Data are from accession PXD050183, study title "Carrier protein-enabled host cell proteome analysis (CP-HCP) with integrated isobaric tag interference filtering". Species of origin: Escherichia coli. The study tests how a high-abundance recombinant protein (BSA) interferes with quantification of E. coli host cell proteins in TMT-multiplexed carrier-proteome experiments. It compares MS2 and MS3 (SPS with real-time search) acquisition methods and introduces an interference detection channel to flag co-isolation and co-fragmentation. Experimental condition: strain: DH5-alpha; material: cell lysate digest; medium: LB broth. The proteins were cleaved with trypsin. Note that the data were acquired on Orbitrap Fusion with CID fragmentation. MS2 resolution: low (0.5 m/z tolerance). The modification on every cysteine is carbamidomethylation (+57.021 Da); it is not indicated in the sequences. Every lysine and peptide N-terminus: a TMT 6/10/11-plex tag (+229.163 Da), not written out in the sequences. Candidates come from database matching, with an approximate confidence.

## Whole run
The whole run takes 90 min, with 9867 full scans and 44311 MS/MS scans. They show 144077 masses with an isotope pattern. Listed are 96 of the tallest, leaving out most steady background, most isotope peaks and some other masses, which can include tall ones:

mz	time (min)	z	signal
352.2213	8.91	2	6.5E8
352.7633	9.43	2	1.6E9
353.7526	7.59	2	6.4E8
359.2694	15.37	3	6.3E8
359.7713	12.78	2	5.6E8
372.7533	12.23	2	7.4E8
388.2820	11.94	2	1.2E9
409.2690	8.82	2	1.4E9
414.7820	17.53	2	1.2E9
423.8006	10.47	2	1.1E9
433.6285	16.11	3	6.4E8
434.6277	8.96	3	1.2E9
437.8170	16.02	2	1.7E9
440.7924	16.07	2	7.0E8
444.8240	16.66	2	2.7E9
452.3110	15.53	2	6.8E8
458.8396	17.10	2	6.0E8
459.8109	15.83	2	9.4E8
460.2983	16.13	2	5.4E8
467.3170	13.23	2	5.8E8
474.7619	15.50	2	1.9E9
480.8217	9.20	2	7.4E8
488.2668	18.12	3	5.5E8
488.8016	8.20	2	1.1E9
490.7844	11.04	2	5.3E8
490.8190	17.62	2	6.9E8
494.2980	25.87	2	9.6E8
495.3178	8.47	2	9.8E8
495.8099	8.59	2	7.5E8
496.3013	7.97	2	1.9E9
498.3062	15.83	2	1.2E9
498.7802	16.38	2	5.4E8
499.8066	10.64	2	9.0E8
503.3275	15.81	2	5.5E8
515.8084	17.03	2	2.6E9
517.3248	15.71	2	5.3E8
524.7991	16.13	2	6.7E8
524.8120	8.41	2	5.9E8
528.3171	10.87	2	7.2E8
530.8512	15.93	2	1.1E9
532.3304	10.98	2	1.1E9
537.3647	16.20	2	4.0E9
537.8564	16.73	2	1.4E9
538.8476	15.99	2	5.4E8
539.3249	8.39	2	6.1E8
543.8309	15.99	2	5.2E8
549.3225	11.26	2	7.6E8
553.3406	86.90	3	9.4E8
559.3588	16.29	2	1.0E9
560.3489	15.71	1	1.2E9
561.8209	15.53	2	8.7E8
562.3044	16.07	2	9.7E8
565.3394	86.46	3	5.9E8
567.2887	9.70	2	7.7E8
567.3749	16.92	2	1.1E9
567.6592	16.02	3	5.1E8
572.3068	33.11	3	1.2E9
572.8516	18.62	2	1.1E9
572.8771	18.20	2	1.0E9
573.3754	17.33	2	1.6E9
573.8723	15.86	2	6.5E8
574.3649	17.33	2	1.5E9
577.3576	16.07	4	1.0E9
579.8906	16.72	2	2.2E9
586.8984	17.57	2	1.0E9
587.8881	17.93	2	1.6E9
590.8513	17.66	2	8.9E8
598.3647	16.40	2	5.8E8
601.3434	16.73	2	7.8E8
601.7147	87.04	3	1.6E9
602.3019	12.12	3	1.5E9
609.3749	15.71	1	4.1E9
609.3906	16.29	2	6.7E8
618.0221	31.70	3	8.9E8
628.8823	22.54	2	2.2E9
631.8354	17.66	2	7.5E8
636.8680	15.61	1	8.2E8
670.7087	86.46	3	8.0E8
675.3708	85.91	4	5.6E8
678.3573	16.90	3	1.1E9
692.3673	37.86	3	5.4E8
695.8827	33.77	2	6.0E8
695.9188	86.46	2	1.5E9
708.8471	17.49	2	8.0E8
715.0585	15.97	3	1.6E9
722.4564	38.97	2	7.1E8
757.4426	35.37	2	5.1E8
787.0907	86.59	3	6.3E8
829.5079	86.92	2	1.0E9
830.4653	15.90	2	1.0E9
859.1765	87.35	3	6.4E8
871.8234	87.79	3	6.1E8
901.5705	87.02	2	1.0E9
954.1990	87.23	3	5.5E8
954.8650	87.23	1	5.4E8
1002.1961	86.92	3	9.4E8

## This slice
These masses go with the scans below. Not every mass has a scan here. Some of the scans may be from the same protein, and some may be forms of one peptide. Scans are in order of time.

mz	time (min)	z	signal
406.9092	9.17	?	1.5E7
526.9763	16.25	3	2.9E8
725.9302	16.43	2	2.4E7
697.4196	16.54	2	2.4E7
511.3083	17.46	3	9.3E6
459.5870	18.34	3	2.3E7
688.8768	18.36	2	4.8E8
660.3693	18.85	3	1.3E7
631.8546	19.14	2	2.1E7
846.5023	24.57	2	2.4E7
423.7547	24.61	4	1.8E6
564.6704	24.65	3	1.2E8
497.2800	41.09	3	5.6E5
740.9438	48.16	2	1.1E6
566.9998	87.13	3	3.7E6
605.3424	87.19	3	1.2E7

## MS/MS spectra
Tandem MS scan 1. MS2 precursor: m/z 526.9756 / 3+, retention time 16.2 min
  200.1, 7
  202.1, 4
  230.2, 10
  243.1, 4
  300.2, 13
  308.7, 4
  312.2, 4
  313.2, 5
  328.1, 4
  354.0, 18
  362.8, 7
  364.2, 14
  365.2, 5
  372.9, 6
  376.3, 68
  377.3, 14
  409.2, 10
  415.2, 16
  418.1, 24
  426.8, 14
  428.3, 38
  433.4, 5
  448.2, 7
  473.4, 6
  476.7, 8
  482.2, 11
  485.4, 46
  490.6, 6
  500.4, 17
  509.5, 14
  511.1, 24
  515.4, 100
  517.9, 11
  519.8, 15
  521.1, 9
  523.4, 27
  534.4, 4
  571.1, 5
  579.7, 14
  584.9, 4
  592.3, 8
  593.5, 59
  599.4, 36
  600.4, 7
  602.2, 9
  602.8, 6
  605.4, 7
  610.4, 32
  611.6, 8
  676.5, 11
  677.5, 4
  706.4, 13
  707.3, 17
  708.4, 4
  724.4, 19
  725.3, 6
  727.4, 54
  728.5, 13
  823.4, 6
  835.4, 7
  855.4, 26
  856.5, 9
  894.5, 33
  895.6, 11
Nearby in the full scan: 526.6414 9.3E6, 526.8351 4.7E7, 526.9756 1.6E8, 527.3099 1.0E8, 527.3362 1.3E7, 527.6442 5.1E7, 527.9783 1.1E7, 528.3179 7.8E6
Assignments:
y4++: 362.8
b5++: 364.2
y1: 376.3
y1 isotope: 377.3
b2: 415.2
y5++: 426.8
b6++: 428.3
b7++: 485.4
y6++: 490.6
a3: 500.4
b8-H2O++: 519.8
y2: 523.4
y3-H2O: 592.3
b9-H2O++: 593.5
b4: 599.4
b4 isotope: 600.4
b9++ or y9-H2O++: 602.2
y3: 610.4
y4-H2O: 706.4
y4-NH3: 707.3
y4-NH3 isotope: 708.4
y4: 724.4
y4 isotope: 725.3
b5: 727.4
b5 isotope: 728.5
y5-NH3: 835.4
b6: 855.4
b6 isotope: 856.5
First choice: QGIAQQNSFK
Estimated confidence: almost certain
Competing matches: n/a

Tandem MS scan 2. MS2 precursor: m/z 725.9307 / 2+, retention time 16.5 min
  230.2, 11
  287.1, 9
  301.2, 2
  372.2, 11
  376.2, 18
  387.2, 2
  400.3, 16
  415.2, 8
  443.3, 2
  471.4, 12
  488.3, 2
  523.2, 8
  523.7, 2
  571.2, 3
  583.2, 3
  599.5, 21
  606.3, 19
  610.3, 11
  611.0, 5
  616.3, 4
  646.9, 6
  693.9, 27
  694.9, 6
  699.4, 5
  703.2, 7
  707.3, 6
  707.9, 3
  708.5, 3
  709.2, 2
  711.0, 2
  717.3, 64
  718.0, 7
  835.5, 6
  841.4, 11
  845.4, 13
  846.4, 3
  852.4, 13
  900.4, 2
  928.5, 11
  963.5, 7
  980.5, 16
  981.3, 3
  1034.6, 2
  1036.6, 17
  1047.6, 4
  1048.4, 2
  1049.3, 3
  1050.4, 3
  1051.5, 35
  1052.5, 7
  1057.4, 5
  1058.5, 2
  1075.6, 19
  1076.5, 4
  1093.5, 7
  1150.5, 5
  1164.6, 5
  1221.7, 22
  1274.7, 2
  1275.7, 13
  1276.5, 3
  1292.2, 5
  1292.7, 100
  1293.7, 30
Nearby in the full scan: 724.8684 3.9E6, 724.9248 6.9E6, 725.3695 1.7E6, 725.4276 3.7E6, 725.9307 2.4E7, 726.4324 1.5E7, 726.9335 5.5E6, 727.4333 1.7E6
Compared with scan 1, this peptide measures about 128.06 Da lighter. Shared peaks include that scan's y1, y2 and y3. Shifted by that mass: that scan's b2 to 287.1 (b1 here), b4 to 471.4 (b3 here), b5 to 599.5 (b4 here).
Assignments:
b1: 287.1
a2: 372.2
y1: 376.2
b2: 400.3
a3: 443.3
b3: 471.4
y2: 523.2
b4: 599.5
y3: 610.3
a5: 699.4
y4-NH3: 707.3
p-H2O++: 717.3
y5-NH3: 835.5
b6: 841.4
y5: 852.4
b7: 928.5
y6-NH3: 963.5
y6: 980.5
y6 isotope: 981.3
y7-NH3: 1034.6
a8: 1047.6
y7: 1051.5
y7 isotope: 1052.5
b8: 1075.6
b8 isotope: 1076.5
y8: 1164.6
First choice: GIAQQNSFK
Estimated confidence: almost certain
Competing matches: n/a

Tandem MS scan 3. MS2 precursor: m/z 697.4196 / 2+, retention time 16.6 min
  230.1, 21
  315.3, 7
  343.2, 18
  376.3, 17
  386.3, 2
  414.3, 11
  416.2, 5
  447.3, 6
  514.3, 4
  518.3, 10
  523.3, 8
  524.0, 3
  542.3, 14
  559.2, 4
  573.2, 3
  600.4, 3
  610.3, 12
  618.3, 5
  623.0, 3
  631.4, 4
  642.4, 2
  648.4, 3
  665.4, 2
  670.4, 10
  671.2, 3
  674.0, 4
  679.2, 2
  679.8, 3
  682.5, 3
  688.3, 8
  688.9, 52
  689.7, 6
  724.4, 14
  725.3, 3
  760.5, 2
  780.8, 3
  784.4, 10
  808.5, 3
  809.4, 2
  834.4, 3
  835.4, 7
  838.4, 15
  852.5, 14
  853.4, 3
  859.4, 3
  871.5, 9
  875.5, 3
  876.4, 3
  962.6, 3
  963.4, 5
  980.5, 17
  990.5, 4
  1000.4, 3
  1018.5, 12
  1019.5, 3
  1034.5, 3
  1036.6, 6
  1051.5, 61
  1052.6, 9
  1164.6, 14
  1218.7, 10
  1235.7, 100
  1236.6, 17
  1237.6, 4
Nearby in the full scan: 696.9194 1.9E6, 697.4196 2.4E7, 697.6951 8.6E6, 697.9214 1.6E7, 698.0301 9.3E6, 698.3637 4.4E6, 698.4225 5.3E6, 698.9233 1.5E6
Relative to scan 2, this peptide measures about 57.02 Da lighter. Shared peaks include scan 2's y1, y2, y3, y5, y6 and y7. Moved by the same mass: that scan's b2 to 343.2 (b1 here), b3 to 414.3 (b2 here), b4 to 542.3 (b3 here), b6 to 784.4 (b5 here), b7 to 871.5 (b6 here).
Assignments:
a1: 315.3
b1: 343.2
y1: 376.3
a2: 386.3
b2: 414.3
a3: 514.3
y2: 523.3
b3: 542.3
y3: 610.3
a4: 642.4
b4: 670.4
p-H2O++: 688.9
y4: 724.4
y4 isotope: 725.3
b5: 784.4
y5-H2O: 834.4
y5-NH3: 835.4
y5: 852.5
b6: 871.5
y6-H2O: 962.6
y6-NH3: 963.4
y6: 980.5
a7: 990.5
b7-H2O: 1000.4
b7: 1018.5
b7 isotope: 1019.5
y7-NH3: 1034.5
y7: 1051.5
y7 isotope: 1052.6
First choice: IAQQNSFK
Estimated confidence: almost certain
Competing matches: n/a

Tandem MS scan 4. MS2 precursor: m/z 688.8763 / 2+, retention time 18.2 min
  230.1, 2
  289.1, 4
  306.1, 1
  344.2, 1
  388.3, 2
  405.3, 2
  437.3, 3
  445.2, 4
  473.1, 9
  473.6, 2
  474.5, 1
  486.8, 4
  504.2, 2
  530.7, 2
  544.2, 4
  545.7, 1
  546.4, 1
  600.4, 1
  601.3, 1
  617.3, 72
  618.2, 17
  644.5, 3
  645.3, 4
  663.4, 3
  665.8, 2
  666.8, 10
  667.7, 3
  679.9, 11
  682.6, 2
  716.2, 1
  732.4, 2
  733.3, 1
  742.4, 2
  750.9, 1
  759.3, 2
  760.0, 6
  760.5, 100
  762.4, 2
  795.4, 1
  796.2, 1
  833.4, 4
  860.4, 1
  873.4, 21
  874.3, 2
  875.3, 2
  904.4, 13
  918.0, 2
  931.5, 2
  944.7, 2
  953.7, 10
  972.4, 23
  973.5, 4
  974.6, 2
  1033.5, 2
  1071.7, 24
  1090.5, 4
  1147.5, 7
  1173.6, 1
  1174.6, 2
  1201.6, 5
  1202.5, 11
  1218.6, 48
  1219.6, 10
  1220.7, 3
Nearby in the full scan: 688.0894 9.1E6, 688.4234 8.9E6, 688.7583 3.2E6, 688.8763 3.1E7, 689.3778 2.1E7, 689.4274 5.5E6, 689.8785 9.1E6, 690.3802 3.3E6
Assignments:
y2-NH3: 289.1
y2: 306.1
b2: 344.2
y3-NH3: 388.3
y3: 405.3
a3: 445.2
b3: 473.1
y4: 504.2
b4: 544.2
y5: 617.3
y5 isotope: 618.2
b5: 645.3
p-H2O++: 679.9
b6: 760.5
y7: 833.4
b7: 873.4
b7 isotope: 874.3
y8: 904.4
b8: 972.4
b8 isotope: 973.5
y9: 1033.5
b9: 1071.7
y10: 1090.5
a10: 1174.6
b10: 1202.5
First choice: GGEATDIVVMR
Estimated confidence: almost certain
Competing matches: n/a

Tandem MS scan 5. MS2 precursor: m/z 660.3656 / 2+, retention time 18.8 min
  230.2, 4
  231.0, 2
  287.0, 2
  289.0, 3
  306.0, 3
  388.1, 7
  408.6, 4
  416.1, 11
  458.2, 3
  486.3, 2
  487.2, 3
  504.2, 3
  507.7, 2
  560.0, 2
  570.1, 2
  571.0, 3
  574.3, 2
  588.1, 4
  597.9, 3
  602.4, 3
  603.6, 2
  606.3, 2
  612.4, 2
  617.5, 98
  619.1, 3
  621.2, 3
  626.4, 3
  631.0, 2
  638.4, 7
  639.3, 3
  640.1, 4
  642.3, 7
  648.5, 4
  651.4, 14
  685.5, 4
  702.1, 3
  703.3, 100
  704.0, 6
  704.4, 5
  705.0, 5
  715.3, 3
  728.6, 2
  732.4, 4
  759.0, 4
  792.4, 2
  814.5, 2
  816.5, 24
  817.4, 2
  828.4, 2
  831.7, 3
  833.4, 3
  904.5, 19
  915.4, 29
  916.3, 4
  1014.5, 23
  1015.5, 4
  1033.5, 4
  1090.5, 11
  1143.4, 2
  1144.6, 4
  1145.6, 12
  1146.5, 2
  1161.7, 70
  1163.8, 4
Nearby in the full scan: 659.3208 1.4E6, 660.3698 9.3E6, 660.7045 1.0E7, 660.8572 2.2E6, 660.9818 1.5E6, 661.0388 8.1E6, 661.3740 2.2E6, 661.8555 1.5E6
Against scan 4, the neutral mass is about 57.02 Da lighter. Recurring here: that scan's y2, y4, y5, y7, y8 and y9. Moved by the same mass: scan 4's b3 to 416.1 (b2 here), b6 to 703.3 (b5 here), b7 to 816.5 (b6 here), b8 to 915.4 (b7 here), b9 to 1014.5 (b8 here).
Assignments:
y2-NH3: 289.0
y2: 306.0
b2: 416.1
y4-H2O: 486.3
y4: 504.2
y5: 617.5
p-H2O++: 651.4
b5-H2O: 685.5
b5: 703.3
y6-NH3: 715.3
y6: 732.4
b6: 816.5
b6 isotope: 817.4
y7: 833.4
y8: 904.5
b7: 915.4
b7 isotope: 916.3
b8: 1014.5
y9: 1033.5
b9: 1145.6
b9 isotope: 1146.5
First choice: GEATDIVVMR
Estimated confidence: almost certain
Competing matches: n/a

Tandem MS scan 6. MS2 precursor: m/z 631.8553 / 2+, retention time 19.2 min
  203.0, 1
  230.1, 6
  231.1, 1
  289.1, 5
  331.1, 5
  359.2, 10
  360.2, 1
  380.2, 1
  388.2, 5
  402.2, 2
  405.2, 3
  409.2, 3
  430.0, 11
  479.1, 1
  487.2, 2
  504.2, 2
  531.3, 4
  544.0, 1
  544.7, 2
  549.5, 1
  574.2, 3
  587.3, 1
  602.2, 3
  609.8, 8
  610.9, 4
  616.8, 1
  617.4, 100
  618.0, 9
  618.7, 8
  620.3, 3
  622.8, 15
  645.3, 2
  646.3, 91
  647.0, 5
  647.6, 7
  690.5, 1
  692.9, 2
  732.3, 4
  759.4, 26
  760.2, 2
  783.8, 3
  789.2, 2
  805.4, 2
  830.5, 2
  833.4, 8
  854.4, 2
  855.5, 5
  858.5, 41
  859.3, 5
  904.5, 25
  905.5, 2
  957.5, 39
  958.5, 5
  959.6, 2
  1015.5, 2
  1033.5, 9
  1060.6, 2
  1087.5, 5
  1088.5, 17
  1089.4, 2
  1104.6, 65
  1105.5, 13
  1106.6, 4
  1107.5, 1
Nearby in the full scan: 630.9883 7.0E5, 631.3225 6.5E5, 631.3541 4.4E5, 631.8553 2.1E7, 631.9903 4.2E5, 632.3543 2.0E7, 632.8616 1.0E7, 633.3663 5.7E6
Compared with scan 5, this peptide measures about 57.02 Da lighter. Shared peaks include scan 5's y5, y6, y7 and y8. Moved by the same mass: that scan's b2 to 359.2 (b1 here), b5 to 646.3 (b4 here), b6 to 759.4 (b5 here), b7 to 858.5 (b6 here), b8 to 957.5 (b7 here).
Assignments:
y2-NH3: 289.1
a1: 331.1
b1: 359.2
b1 isotope: 360.2
y3-NH3: 388.2
a2: 402.2
y3: 405.2
b2: 430.0
b3: 531.3
y5: 617.4
p-H2O++: 622.8
b4: 646.3
y6: 732.3
b5: 759.4
b5 isotope: 760.2
y7: 833.4
b6: 858.5
b6 isotope: 859.3
y8: 904.5
y8 isotope: 905.5
b7: 957.5
b7 isotope: 958.5
b8: 1088.5
b8 isotope: 1089.4
First choice: EATDIVVMR
Estimated confidence: almost certain
Competing matches: n/a

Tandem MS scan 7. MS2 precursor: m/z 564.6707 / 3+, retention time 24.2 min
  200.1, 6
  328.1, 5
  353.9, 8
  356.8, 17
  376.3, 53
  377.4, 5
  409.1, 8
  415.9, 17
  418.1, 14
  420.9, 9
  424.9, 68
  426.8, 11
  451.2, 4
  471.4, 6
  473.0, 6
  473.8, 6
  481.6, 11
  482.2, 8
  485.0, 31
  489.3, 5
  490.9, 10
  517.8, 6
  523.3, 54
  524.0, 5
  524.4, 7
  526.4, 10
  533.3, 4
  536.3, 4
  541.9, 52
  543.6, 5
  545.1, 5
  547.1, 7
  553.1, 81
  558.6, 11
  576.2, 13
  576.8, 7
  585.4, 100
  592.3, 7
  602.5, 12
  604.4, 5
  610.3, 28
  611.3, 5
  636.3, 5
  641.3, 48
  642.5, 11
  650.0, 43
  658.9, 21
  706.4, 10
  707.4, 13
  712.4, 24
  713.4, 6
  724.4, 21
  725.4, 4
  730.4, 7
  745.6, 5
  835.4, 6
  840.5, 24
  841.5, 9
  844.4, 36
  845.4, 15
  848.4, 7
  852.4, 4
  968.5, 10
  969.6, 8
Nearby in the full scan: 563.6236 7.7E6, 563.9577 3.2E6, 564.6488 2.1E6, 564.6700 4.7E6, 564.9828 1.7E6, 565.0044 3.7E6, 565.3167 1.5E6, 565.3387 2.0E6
Compared with scan 1, this peptide measures about 113.09 Da heavier. The peaks in common include scan 1's y1, y2, y3, y4, y5++ and y6++. Shifted by that mass, divided by the ion's charge: scan 1's b4 to 712.4 (b5 here), b5 to 840.5 (b6 here), b5++ to 420.9 (b6++ here), b6 to 968.5 (b7 here), b6++ to 485.0 (b7++ here).
Assignments:
b5++: 356.8
y1: 376.3
y1 isotope: 377.4
b6++: 420.9
y5++: 426.8
b2: 471.4
b7++: 485.0
y6++: 490.9
y2: 523.3
y7++: 526.4
b8++: 541.9
p-H2O+++: 558.6
b9-H2O++: 576.2
b9++: 585.4
y3-H2O: 592.3
y9-H2O++: 602.5
y3: 610.3
b4: 641.3
b4 isotope: 642.5
b10-H2O++: 650.0
b10++: 658.9
y4-H2O: 706.4
y4-NH3: 707.4
b5: 712.4
b5 isotope: 713.4
y4: 724.4
y4 isotope: 725.4
y5-NH3: 835.4
b6: 840.5
b6 isotope: 841.5
y5: 852.4
b7: 968.5
b7 isotope: 969.6
First choice: LQGIAQQNSFK
Estimated confidence: almost certain
Competing matches: n/a

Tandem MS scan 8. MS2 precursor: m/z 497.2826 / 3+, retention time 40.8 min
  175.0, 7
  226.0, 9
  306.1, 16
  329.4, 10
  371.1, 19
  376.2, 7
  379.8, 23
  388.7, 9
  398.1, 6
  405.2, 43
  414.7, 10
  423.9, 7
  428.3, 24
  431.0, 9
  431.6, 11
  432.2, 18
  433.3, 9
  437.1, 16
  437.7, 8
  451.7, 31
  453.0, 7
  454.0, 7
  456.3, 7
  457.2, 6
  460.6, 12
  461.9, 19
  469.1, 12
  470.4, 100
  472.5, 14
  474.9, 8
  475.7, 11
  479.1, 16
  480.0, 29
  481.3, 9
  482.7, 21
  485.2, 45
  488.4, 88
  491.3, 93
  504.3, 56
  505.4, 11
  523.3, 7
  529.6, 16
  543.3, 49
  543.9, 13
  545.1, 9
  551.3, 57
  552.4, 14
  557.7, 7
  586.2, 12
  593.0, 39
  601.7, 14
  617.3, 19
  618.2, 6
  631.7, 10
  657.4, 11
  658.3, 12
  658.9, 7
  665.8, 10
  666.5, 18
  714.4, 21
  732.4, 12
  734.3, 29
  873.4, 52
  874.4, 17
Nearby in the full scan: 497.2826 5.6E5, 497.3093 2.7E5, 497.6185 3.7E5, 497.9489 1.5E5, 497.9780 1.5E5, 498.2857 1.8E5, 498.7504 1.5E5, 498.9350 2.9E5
Compared with scan 4, this peptide measures about 113.09 Da heavier. Shared peaks include scan 4's y2, y3, y4 and y5. Moved by the same mass: scan 4's b3 to 586.2 (b4 here), b4 to 657.4 (b5 here), b6 to 873.4 (b7 here).
Assignments:
y1: 175.0
y2: 306.1
b6++: 379.8
y3: 405.2
b7-H2O++: 428.3
b7++: 437.7
p-H2O+++: 491.3
y4: 504.3
y4 isotope: 505.4
b9++: 543.3
b4: 586.2
b10++: 593.0
y5: 617.3
y5 isotope: 618.2
b5: 657.4
b11++: 658.3
y6: 732.4
b7: 873.4
b7 isotope: 874.4
First choice: LGGEATDIVVMR
Estimated confidence: almost certain
Competing matches: n/a

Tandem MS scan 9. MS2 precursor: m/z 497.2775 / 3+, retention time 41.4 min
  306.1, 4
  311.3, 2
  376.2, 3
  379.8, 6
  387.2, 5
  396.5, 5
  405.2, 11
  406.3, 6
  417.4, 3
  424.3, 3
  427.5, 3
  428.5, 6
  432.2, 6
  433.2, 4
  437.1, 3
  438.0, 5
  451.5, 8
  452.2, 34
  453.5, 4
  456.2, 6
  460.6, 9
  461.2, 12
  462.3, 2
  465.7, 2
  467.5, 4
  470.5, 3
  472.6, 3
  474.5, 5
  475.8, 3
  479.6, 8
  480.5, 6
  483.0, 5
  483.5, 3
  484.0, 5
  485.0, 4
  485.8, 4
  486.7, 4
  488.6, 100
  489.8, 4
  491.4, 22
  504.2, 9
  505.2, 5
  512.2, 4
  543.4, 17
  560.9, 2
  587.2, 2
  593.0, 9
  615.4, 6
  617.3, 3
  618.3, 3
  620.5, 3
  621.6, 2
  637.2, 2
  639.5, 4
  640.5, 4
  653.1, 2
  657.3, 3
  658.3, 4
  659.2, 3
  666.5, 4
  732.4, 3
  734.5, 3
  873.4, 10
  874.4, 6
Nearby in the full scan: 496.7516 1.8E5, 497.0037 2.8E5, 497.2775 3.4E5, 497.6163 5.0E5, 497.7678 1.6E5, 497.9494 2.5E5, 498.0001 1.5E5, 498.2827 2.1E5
Same precursor as scan 8. The peaks in common include that scan's b7, b9++, b10++, y2, y3, y4, y5 and y6.
Assignments:
y2: 306.1
y3: 405.2
p-H2O+++: 491.4
y4: 504.2
b9++: 543.4
b10++: 593.0
y5: 617.3
b5: 657.3
y6: 732.4
b7: 873.4
b7 isotope: 874.4
First choice: LGGEATDIVVMR
Estimated confidence: more likely than not
Competing matches: n/a

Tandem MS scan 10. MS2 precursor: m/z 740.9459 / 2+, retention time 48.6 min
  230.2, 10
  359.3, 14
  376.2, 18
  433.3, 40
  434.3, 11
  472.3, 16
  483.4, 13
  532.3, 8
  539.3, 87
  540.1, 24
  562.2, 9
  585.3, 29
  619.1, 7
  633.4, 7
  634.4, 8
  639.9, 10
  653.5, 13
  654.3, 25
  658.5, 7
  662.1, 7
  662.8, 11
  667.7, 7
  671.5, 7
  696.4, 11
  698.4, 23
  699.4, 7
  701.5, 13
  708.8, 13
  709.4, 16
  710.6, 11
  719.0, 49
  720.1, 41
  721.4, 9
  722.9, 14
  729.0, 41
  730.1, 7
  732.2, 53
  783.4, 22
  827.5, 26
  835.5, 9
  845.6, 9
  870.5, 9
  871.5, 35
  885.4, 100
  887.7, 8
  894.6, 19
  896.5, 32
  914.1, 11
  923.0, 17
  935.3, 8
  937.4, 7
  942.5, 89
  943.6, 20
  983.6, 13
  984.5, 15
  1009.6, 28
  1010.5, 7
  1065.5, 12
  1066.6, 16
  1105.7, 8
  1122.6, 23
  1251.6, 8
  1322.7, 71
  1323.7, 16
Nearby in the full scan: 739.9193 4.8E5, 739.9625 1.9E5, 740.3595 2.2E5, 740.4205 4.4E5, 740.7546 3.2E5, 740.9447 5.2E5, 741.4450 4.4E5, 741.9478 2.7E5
Assignments:
b1 or y1-NH3: 359.3
y1: 376.2
b2: 472.3
y2: 539.3
y2 isotope: 540.1
b3: 585.3
y3: 654.3
b4: 698.4
b4 isotope: 699.4
p-H2O++: 732.2
y4: 783.4
b5: 827.5
y5: 896.5
b6: 942.5
b6 isotope: 943.6
y6: 1009.6
y6 isotope: 1010.5
y7: 1122.6
First choice: ELLLEDYK
Estimated confidence: almost certain
Competing matches: n/a

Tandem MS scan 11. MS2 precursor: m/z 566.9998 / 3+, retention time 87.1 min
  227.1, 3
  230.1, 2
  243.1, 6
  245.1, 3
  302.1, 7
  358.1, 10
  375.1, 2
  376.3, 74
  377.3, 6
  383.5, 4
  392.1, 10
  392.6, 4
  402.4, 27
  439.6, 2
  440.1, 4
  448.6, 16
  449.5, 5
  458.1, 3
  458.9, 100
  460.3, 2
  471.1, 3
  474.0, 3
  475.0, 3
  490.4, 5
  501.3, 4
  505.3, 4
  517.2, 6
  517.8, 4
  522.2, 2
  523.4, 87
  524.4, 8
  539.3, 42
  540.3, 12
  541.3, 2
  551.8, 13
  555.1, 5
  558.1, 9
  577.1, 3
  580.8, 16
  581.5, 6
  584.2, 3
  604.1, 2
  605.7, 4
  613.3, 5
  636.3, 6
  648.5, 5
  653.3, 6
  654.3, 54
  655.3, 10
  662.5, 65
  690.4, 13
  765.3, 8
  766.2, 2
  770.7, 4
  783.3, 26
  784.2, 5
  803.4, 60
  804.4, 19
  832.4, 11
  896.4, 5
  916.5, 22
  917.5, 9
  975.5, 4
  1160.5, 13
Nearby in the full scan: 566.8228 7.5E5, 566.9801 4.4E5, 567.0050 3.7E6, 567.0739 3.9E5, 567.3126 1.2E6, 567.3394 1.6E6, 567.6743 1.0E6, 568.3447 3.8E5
Against scan 10, this peptide measures about 218.10 Da heavier. Recurring here: that scan's y1, y2, y3, y4 and y5. Shifted by that mass: that scan's b2 to 690.4 (b4 here), b3 to 803.4 (b5 here), b4 to 916.5 (b6 here), b6 to 1160.5 (b8 here).
Assignments:
y1: 376.3
y4++: 392.1
b5++: 402.4
y5++: 448.6
b6++: 458.9
y6++: 505.3
b7++: 523.4
y2: 539.3
y2 isotope: 540.3
b8++: 580.8
y3-H2O: 636.3
y3: 654.3
y3 isotope: 655.3
b9++: 662.5
b4: 690.4
y4: 783.3
y4 isotope: 784.2
b5: 803.4
b5 isotope: 804.4
y5: 896.4
b6: 916.5
b6 isotope: 917.5
b8: 1160.5
First choice: FAELLLEDYK
Estimated confidence: almost certain
Competing matches: n/a

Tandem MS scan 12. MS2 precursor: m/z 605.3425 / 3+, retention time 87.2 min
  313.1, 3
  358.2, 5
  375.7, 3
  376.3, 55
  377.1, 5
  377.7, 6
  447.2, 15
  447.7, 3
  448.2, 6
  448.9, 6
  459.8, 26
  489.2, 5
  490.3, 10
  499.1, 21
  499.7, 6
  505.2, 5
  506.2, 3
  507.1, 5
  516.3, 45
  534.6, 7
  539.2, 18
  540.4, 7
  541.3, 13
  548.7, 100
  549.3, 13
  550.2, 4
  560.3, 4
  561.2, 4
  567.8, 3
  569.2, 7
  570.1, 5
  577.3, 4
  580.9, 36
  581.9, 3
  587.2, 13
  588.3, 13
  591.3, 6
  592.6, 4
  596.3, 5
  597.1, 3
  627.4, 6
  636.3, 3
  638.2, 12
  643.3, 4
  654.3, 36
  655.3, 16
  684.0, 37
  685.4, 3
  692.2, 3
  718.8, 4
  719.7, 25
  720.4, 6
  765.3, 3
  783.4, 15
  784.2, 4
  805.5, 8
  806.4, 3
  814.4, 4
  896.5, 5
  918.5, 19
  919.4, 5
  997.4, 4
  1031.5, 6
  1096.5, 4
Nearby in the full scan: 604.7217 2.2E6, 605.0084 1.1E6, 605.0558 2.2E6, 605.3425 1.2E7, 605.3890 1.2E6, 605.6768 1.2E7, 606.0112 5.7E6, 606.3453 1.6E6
Compared with scan 11, this peptide measures about 115.03 Da heavier. The peaks in common include that scan's y1, y2, y3, y4, y5, y5++ and y6++. Moved by the same mass, divided by the ion's charge: scan 11's b4 to 805.5 (b5 here), b5 to 918.5 (b6 here), b5++ to 459.8 (b6++ here), b6 to 1031.5 (b7 here), b6++ to 516.3 (b7++ here).
Assignments:
y1: 376.3
y1 isotope: 377.1
y5++: 448.9
b6++: 459.8
y6++: 505.2
b7++: 516.3
y2: 539.2
y2 isotope: 540.4
b8++: 580.9
b9++: 638.2
y3: 654.3
y3 isotope: 655.3
b4: 692.2
b10++: 719.7
y4: 783.4
y4 isotope: 784.2
b5: 805.5
b5 isotope: 806.4
y5: 896.5
b6: 918.5
b6 isotope: 919.4
b7: 1031.5
First choice: DFAELLLEDYK
Estimated confidence: almost certain
Competing matches: n/a

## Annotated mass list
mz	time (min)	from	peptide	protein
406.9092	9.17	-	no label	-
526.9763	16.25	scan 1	QGIAQQNSFK	gadB (or a close relative)
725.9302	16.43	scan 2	GIAQQNSFK	gadB (or a close relative)
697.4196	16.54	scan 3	IAQQNSFK	gadB (or a close relative)
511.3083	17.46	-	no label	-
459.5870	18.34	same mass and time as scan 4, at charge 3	GGEATDIVVMR	gadB (or a close relative)
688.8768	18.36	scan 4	GGEATDIVVMR	gadB (or a close relative)
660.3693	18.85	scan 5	GEATDIVVMR	gadB (or a close relative)
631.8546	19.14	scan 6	EATDIVVMR	gadB (or a close relative)
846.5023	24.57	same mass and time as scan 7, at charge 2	LQGIAQQNSFK	gadB (or a close relative)
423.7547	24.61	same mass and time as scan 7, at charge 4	LQGIAQQNSFK	gadB (or a close relative)
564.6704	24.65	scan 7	LQGIAQQNSFK	gadB (or a close relative)
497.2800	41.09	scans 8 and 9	LGGEATDIVVMR	gadB (or a close relative)
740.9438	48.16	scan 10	ELLLEDYK	gadB (or a close relative)
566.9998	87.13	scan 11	FAELLLEDYK	gadB (or a close relative)
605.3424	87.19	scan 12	DFAELLLEDYK	gadB (or a close relative)

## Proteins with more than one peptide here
- Scans 1, 2, 3, 4, 5, 6, 7, 8, 10, 11 and 12: 11 peptides of Glutamate decarboxylase beta (gadB, P69911). These scans cover residues 411-422, 432-442 and 454-464 of its 466 residues. Each could also come from a close relative. Scan 9 may belong here too.